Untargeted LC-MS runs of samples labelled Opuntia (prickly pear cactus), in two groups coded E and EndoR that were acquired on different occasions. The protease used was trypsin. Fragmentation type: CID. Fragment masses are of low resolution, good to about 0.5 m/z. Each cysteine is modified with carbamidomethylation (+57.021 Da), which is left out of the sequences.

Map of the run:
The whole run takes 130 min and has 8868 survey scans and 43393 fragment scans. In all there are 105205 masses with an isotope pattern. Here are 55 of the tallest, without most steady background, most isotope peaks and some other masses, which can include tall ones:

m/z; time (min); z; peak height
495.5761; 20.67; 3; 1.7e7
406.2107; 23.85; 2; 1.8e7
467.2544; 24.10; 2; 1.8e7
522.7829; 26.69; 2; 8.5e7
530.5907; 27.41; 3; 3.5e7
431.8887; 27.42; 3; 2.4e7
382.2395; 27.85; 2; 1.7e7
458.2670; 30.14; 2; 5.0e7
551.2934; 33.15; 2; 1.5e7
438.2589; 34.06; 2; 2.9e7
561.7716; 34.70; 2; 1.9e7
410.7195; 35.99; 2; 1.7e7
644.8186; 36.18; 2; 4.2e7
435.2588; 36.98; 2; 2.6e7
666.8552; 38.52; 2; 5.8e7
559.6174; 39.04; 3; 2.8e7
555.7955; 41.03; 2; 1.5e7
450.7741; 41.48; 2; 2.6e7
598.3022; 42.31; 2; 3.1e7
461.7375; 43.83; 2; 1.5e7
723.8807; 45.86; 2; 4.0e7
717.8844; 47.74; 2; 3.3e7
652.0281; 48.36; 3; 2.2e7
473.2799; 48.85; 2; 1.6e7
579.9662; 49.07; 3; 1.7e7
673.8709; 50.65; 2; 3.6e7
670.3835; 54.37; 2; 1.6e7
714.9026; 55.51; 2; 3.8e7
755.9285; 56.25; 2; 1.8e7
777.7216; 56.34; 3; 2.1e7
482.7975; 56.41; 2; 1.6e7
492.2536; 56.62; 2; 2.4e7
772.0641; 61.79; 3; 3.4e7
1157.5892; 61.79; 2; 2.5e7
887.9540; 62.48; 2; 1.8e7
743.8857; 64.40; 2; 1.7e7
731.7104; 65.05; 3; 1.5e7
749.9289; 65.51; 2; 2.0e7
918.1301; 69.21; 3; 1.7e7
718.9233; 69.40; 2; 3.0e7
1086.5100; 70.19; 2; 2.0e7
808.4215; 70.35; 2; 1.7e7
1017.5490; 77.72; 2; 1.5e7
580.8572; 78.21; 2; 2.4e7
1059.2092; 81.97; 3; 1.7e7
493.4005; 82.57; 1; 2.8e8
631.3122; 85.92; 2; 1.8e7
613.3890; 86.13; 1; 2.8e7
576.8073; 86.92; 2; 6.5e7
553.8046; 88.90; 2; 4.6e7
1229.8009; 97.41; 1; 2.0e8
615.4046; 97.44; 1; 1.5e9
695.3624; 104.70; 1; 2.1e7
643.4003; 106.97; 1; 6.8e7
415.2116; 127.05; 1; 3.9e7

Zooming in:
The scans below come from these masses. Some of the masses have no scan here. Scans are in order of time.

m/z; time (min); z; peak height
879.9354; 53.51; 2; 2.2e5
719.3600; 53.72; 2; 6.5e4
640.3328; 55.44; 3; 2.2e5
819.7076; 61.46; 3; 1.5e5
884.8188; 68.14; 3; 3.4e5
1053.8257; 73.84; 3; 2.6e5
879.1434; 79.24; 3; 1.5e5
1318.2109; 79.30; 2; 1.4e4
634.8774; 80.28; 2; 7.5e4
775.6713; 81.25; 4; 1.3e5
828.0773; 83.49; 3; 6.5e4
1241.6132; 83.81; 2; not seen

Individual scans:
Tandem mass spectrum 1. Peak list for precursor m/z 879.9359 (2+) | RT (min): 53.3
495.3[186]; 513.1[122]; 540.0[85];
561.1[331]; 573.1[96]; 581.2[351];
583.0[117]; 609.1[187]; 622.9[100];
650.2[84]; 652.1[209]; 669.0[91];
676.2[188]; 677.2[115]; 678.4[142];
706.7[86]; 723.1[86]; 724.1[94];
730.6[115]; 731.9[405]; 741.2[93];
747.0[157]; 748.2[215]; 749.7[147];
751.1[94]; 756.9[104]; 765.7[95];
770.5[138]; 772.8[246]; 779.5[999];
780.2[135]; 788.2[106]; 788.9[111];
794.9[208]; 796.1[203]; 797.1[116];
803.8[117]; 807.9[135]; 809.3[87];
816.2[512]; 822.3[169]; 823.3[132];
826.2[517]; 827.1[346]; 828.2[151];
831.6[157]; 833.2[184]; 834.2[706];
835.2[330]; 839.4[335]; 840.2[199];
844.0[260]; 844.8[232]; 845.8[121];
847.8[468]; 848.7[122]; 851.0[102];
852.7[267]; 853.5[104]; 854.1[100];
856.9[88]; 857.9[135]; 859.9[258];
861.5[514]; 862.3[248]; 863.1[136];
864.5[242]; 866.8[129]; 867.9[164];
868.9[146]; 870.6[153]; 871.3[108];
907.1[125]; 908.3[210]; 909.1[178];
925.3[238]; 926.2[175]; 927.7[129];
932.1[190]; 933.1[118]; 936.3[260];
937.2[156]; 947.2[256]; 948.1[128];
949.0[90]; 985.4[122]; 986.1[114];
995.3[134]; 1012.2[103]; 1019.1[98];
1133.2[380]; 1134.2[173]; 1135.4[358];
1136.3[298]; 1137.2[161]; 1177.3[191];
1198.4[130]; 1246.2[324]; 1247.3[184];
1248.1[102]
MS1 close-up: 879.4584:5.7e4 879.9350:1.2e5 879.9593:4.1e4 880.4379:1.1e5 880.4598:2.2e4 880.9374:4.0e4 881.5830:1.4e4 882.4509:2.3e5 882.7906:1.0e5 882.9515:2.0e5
Fragment annotation:
561.1,y6
676.2,y7 +D
747.0,y8 +A
834.2,y9 +S
947.2,y10 +L
1133.2,y12 +DA
779.5,y16^2+
513.1,b5
741.2,b7 +ID
925.3,b9 +AL
1198.4,b12 +SAD
609.1,b6-17
723.1,b7-18
724.1,b7-17
908.3,b9-17
995.3,b10-17
835.2,y9 13C
926.2,b9 13C
948.1,y10 13C
1134.2,y12 13C
Best hit: NSPTIIDALSADGSGGQR (prob. 0.99)

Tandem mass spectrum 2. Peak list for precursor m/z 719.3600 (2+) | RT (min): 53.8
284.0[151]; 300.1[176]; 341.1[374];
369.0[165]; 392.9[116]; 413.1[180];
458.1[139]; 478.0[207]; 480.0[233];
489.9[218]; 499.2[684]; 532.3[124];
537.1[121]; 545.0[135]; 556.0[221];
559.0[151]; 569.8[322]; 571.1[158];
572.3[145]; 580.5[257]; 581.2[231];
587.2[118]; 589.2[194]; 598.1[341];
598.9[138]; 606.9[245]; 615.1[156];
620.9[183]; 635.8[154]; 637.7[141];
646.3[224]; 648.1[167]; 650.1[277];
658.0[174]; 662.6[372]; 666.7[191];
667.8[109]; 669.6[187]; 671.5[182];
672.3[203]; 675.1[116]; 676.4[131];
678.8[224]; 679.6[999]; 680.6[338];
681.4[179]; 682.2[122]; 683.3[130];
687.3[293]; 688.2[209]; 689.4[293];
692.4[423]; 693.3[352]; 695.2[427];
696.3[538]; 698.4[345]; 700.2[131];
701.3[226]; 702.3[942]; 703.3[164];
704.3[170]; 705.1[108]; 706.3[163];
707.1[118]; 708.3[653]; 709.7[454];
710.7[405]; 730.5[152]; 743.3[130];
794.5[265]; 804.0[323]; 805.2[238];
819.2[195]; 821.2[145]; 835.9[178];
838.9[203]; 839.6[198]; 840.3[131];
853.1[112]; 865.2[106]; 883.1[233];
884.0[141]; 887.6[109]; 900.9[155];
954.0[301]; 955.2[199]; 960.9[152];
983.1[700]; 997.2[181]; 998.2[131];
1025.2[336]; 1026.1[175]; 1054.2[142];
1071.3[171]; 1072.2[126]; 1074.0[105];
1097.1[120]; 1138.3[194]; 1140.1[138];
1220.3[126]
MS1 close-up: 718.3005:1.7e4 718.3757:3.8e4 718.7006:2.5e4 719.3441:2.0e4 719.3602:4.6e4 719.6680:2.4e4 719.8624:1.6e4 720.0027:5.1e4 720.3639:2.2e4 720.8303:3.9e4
Fragment annotation:
478.0,y4
606.9,y5 +E
883.1,y7 +M[Oxidation]E
954.0,y8 +A
1025.2,y9 +A
1138.3,y10 +L
569.8,y10^2+
662.6,y11^2+ +W
300.1,b2 +IW
413.1,b3 +L
702.3,b6 +AAM[Oxidation]
1220.3,b10
537.1,b5-18
703.3,b6 13C
884.0,y7 13C
955.2,y8 13C
1026.1,y9 13C
Best hit: IWLAAM[Oxidation]EELM[Oxidation]AK (prob. 0.99)

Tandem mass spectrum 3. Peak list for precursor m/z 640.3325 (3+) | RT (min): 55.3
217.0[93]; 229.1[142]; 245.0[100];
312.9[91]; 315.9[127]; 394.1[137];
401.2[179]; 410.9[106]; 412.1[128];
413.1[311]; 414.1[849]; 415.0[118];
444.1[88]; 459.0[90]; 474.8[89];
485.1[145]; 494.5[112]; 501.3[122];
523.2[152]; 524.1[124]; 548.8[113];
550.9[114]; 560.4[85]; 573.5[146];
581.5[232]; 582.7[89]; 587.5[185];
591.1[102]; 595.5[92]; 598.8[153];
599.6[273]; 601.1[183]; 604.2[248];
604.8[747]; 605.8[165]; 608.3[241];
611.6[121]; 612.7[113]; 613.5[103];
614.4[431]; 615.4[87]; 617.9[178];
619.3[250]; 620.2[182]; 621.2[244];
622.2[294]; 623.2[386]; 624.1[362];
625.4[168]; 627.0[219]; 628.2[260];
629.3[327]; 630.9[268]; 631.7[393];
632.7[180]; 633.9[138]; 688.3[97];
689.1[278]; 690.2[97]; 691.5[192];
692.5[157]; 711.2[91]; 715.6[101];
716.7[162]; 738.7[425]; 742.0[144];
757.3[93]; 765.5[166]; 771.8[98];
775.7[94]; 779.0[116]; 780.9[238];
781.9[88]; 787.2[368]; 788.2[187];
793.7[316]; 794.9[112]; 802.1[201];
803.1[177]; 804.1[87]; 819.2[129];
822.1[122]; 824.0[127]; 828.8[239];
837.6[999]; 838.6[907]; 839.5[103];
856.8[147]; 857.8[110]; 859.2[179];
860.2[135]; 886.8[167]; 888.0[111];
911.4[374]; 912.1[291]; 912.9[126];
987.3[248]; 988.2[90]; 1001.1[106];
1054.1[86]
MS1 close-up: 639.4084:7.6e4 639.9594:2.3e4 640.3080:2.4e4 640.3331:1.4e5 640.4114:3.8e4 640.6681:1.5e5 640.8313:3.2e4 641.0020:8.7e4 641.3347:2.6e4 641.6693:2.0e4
Fragment annotation:
787.2,y6
987.3,y8 +SI
550.9,y9^2+ +L
738.7,y12^2+ +CQS
911.4,y15^2+ +FAQ
245.0,b2 +PF
315.9,b3 +A
444.1,b4 +Q
604.2,b5 +C
819.2,b7 +QS
716.7,b12^2+
780.9,b13^2+ +Q
886.8,b15^2+ +LV
802.1,y13^2+ or b7-17
837.6,y14^2+ or b14^2+
788.2,y6 13C
988.2,y8 13C
Best hit: PFAQCQSLSIYHQLVK (prob. 0.99)

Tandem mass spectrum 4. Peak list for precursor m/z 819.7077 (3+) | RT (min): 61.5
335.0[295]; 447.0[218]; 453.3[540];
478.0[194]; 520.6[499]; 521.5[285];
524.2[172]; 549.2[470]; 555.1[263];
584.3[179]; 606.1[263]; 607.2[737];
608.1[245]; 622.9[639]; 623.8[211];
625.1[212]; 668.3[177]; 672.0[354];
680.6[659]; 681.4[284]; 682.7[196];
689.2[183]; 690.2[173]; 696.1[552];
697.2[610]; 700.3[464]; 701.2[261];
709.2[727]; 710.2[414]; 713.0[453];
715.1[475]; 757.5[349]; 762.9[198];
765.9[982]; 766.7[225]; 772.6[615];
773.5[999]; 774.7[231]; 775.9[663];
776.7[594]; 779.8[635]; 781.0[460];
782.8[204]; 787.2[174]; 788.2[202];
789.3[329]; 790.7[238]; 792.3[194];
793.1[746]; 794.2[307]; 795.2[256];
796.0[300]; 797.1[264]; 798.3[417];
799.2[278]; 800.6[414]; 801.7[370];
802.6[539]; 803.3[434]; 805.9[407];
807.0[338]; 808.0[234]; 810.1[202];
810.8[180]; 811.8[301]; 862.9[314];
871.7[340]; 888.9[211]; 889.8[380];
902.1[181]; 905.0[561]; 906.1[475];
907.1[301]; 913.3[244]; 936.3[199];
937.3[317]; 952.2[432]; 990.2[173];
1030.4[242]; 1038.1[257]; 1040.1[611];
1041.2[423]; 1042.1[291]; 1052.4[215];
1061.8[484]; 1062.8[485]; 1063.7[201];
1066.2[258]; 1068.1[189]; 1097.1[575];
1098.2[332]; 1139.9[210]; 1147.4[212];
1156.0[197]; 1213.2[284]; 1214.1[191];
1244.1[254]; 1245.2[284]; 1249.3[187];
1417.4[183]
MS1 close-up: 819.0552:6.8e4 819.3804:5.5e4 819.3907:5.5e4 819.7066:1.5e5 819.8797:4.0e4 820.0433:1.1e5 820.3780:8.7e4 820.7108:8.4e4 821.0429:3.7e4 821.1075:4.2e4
Fragment annotation:
335.0,y3 +STK
555.1,y5 +GY
715.1,y6 +C
1040.1,y9 +PDI
1097.1,y10 +G
1244.1,y11 +F
622.9,y11^2+
696.1,y12^2+ +M[Oxidation]
796.0,y14^2+ +SI
1062.8,y19^2+
606.1,b6
1066.2,b10
1213.2,b11 +M[Oxidation]
607.2,b11^2+
680.6,b12^2+ +F
1417.4,b13 +G
709.2,b13^2+
757.5,b14^2+ +P
871.7,b16^2+ +DI
952.2,b17^2+ +C
1061.8,b19^2+ +GY
810.1,y7-18
1156.0,b21^2+ or y21-18^2+
1041.2,y9 13C
1098.2,y10 13C
1214.1,b11 13C
Best hit: KFGGDTPYSIM[Oxidation]FGPDICGYSTK (prob. 0.99)

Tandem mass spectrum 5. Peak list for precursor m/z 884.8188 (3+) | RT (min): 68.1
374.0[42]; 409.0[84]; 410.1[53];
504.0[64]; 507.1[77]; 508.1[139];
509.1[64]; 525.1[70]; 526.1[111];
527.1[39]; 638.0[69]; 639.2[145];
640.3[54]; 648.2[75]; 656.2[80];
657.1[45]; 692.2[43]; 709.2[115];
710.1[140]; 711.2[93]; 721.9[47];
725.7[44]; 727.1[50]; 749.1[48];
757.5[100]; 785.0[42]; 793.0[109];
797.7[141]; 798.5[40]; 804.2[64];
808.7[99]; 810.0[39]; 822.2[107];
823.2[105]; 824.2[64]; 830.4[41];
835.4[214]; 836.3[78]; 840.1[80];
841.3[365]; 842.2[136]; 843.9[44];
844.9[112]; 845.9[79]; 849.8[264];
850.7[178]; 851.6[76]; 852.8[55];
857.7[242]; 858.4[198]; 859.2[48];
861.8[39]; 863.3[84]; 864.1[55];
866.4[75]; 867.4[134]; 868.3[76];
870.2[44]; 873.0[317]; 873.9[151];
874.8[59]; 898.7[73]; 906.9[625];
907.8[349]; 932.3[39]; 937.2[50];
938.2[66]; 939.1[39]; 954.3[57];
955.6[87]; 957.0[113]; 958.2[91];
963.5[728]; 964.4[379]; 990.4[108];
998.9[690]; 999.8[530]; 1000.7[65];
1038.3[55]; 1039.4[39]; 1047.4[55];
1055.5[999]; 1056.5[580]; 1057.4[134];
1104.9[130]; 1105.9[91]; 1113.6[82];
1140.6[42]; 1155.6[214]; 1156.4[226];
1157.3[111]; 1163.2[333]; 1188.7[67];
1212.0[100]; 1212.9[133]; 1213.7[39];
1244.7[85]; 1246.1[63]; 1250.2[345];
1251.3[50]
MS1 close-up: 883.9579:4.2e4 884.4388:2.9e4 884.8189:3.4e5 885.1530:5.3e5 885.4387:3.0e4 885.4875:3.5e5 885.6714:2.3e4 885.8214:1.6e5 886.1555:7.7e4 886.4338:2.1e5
Fragment annotation:
721.9,y14^2+
757.5,y15^2+ +A
793.0,y16^2+ +A
906.9,y18^2+ +NN
963.5,y19^2+ +L
1055.5,y21^2+ +LA
1155.6,y23^2+ +TV
1212.0,y24^2+ +I
808.7,y24^3+
858.4,b17^2+
1244.7,b25-18^2+
656.2,b6 or y6
998.9,b20^2+ or y20^2+
Best hit: QTITVLALNNAAM[Oxidation]GSLTSGHPLSVIK (prob. 0.99)

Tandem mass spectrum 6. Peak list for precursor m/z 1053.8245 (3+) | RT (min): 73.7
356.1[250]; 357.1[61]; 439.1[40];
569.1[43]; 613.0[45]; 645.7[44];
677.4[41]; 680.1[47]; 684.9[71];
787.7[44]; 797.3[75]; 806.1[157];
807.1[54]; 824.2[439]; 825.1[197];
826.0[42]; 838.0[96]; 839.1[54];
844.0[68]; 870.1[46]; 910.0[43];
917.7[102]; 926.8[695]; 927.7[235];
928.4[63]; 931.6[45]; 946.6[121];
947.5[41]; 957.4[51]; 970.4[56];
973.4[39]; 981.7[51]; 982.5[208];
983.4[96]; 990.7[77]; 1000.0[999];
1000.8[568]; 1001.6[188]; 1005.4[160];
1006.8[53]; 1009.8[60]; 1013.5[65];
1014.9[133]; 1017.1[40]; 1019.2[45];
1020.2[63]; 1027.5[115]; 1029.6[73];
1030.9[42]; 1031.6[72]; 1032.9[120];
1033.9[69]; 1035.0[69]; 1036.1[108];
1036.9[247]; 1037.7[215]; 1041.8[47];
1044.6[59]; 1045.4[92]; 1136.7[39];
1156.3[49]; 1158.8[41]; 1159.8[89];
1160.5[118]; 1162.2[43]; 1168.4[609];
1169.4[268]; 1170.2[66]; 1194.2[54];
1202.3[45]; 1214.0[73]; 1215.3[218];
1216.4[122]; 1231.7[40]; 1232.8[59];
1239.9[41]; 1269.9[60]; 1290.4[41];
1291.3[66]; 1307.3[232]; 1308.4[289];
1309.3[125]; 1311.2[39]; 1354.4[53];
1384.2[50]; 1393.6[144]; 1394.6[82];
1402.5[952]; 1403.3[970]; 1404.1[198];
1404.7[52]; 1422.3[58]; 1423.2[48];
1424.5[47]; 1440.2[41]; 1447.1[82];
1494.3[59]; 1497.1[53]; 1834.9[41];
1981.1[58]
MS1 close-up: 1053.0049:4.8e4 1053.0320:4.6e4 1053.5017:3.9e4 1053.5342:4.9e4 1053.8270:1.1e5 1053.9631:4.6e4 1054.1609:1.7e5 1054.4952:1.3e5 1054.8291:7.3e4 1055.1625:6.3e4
Fragment annotation:
356.1,y3 +SIH
569.1,y5 +NV
926.8,y15^2+
1168.4,y20^2+
824.2,b9
1307.3,b14
1404.7,b15 +P
1036.9,b20^2+
1402.5,b26^2+
917.7,y15-18^2+
1393.6,b26-18^2+
1159.8,y20-18^2+ or y20-17^2+
357.1,y3 13C
825.1,b9 13C
Best hit: APIGVGDTIPDGTLPYFDENDQM[Oxidation]QNVSIH (prob. 0.90)

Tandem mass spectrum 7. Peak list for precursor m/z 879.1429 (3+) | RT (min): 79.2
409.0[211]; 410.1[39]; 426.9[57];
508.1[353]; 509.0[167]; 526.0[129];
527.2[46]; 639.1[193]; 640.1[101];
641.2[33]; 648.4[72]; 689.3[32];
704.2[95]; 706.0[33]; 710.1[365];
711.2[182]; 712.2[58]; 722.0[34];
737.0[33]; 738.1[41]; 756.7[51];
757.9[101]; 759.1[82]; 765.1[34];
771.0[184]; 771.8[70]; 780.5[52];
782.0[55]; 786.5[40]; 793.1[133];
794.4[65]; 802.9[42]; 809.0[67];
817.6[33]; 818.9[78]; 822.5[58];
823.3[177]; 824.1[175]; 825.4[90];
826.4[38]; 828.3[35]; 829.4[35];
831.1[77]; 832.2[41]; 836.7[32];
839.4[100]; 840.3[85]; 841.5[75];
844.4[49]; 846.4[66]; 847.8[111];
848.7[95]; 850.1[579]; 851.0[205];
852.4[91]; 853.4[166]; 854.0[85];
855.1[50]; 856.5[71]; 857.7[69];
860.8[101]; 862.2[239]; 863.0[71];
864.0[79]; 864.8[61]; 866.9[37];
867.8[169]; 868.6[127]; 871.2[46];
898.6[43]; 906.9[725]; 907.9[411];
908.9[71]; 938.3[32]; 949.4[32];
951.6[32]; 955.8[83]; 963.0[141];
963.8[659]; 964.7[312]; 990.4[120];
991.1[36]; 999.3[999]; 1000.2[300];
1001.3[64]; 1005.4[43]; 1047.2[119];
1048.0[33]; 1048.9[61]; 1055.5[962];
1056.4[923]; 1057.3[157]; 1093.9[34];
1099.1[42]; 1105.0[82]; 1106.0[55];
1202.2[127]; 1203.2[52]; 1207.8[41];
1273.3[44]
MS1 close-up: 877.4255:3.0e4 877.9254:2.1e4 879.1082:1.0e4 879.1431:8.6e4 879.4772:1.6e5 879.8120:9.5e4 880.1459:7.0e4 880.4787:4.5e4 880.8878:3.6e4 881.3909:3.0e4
Compared with scan 5, the neutral mass is about 17.03 Da lighter. The peaks in common include that scan's y18^2+, y19^2+ and y21^2+.
Fragment annotation:
906.9,y18^2+
963.8,y19^2+ +L
999.3,y20^2+ +A
1055.5,y21^2+ +L
1105.0,y22^2+ +V
426.9,b4
526.0,b5 +V
710.1,b7 +LA
823.3,b8 +L
990.4,b20^2+
409.0,b4-18
508.1,b5-18
793.1,y7 or y16^2+
410.1,b4-18 13C
527.2,b5 13C
711.2,b7 13C
Best hit: [Gln->pyro-Glu]-QTITVLALNNAAM[Oxidation]GSLTSGHPLSVIK (prob. 0.90)

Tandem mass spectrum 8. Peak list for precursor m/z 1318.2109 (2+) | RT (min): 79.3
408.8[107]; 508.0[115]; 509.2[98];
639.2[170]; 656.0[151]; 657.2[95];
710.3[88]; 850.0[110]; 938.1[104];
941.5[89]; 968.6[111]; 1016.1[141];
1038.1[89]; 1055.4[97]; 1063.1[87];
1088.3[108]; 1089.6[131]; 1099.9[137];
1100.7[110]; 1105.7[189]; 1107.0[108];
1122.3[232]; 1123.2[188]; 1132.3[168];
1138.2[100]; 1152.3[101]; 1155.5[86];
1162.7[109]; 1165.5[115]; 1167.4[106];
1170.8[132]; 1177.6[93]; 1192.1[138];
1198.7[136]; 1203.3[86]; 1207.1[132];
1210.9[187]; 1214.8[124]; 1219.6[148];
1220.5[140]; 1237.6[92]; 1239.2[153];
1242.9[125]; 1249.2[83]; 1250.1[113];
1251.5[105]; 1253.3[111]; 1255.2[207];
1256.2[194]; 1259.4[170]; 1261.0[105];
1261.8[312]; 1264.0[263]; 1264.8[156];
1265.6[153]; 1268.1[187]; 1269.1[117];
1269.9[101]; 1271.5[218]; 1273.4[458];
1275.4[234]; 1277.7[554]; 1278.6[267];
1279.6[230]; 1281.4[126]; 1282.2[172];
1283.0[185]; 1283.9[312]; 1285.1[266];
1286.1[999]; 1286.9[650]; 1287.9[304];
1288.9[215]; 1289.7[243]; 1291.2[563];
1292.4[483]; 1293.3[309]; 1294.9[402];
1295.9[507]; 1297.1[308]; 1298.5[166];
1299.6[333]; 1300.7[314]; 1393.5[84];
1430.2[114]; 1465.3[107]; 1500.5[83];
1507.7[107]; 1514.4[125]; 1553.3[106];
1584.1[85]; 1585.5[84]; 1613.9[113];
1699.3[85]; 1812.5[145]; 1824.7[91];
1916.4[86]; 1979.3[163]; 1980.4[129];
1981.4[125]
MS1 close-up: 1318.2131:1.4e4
Fragment annotation:
1295.9,y13
850.0,y17^2+
639.2,b6
710.3,b7 +A
1165.5,a12
Best hit: [Gln->pyro-Glu]-QTITVLALNNAAM[Oxidation]GSLTSGHPLSVIK (prob. 0.90)

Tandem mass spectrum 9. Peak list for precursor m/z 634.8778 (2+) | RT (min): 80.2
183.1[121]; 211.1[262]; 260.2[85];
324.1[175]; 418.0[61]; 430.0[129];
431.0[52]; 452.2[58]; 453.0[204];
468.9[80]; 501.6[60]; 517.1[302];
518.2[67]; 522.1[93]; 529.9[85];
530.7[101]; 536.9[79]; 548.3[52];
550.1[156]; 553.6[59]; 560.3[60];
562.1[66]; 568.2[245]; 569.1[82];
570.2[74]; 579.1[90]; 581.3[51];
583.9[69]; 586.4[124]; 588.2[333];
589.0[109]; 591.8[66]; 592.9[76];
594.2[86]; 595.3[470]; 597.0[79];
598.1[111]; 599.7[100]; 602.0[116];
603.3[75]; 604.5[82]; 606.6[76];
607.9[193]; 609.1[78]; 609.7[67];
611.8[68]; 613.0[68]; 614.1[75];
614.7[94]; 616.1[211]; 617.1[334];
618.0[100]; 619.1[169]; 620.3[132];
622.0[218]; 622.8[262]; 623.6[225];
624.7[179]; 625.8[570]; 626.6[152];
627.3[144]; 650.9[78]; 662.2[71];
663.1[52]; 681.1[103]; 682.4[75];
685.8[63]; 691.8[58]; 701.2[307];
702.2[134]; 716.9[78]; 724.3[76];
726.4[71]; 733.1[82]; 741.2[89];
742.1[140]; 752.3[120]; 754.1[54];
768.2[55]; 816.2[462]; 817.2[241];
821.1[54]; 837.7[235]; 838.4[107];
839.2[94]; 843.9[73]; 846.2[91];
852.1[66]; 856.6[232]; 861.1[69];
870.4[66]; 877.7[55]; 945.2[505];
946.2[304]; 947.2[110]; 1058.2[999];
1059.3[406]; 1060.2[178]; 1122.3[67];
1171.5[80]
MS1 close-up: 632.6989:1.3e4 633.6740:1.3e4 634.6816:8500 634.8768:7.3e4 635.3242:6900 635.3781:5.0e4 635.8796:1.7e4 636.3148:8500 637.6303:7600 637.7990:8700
Fragment annotation:
260.2,y2 +LK
430.0,y4 +GL
517.1,y5 +S
588.2,y6 +A
701.2,y7 +L
816.2,y8 +D
945.2,y9 +E
1058.2,y10 +L
529.9,y10^2+
1171.5,y11 +L
586.4,y11^2+
211.1,b2 +PL
324.1,b3 +L
453.0,b4 +E
568.2,b5 +D
681.1,b6 +L
752.3,b7 +A
839.2,b8 +S
1122.3,b11 +GLL
550.1,b5-18
821.1,b8-18
183.1,a2
724.3,a7
625.8,parent-18^2+
431.0,y4 13C
518.2,y5 13C
569.1,b5 13C
589.0,y6 13C
702.2,y7 13C
817.2,y8 13C
946.2,y9 13C
1059.3,y10 13C
Best hit: PLLEDLASGLLK (prob. 0.99)

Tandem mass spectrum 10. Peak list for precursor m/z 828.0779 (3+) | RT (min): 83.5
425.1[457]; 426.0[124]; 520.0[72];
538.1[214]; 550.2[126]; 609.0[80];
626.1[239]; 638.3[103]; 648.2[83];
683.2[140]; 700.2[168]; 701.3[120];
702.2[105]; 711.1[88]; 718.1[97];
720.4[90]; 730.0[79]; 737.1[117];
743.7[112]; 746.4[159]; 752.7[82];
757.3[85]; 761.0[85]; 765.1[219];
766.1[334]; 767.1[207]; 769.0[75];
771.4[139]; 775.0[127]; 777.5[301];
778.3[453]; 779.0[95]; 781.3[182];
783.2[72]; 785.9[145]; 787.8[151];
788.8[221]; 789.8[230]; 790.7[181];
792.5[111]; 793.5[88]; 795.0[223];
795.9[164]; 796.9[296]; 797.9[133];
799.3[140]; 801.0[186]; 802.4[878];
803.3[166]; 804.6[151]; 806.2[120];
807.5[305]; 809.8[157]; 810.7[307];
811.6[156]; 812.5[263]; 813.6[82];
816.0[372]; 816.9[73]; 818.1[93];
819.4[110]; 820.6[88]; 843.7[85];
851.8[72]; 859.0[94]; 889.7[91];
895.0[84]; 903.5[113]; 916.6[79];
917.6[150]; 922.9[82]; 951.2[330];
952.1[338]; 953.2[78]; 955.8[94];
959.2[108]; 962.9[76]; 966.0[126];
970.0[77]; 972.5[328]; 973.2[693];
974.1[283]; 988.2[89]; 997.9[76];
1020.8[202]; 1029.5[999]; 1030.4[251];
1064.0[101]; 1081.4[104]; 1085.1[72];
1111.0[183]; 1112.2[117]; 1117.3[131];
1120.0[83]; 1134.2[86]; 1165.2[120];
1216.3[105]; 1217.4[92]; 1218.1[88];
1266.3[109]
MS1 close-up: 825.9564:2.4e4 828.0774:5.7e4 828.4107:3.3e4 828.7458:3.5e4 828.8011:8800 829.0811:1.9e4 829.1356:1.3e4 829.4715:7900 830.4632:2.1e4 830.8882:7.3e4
Fragment annotation:
425.1,y3 +YDK
538.1,y4 +I
765.1,y6 +NI
951.2,y7 +W
683.2,y11^2+
783.2,y13^2+ +SI
626.1,b6
1117.3,b10
766.1,b14^2+
916.6,b16^2+ +WN
973.2,b17^2+ +I
1029.5,b18^2+ +I
1111.0,b19^2+ +Y
520.0,y4-18
426.0,y3 13C
Best hit: LTDPAQYQSIVDAEWNIIYDK (prob. 0.90)

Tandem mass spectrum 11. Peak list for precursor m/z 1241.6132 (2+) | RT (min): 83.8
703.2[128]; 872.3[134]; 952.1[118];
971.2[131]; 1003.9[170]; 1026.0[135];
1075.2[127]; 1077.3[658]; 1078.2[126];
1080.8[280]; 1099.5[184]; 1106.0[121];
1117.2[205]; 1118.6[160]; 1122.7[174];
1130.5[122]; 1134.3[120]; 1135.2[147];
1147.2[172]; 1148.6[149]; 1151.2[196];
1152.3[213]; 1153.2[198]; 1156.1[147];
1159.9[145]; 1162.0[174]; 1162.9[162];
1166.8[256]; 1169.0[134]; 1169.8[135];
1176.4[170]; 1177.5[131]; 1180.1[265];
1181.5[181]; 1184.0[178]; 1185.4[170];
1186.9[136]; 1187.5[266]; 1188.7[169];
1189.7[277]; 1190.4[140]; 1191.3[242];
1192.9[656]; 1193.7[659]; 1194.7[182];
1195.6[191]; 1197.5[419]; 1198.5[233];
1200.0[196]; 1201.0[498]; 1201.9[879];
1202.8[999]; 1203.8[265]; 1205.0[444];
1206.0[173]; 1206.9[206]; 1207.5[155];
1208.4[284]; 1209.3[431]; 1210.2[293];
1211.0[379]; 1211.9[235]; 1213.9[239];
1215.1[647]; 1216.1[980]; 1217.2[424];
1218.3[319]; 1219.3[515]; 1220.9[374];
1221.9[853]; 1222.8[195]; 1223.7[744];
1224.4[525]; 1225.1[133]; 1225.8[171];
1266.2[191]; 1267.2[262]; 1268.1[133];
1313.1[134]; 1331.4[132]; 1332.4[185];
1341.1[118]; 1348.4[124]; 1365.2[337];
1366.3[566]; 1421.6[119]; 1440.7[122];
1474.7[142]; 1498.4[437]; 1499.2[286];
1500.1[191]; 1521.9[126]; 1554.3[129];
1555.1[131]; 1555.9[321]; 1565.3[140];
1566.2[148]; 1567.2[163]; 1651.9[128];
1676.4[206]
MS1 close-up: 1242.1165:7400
Fragment annotation:
1077.3,y18^2+
1099.5,b10-18
Best hit: LTDPAQYQSIVDAEWNIIYDK (prob. 0.90)

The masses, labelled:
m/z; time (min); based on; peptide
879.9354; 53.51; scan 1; NSPTIIDALSADGSGGQR
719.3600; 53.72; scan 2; IWLAAM[Oxidation]EELM[Oxidation]AK
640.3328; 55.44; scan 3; PFAQCQSLSIYHQLVK
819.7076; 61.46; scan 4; KFGGDTPYSIM[Oxidation]FGPDICGYSTK
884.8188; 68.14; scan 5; QTITVLALNNAAM[Oxidation]GSLTSGHPLSVIK
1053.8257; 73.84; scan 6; APIGVGDTIPDGTLPYFDENDQM[Oxidation]QNVSIH
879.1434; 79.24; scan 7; [Gln->pyro-Glu]-QTITVLALNNAAM[Oxidation]GSLTSGHPLSVIK
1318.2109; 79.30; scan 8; [Gln->pyro-Glu]-QTITVLALNNAAM[Oxidation]GSLTSGHPLSVIK
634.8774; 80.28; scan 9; PLLEDLASGLLK
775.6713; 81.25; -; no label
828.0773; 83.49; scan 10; LTDPAQYQSIVDAEWNIIYDK
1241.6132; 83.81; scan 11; LTDPAQYQSIVDAEWNIIYDK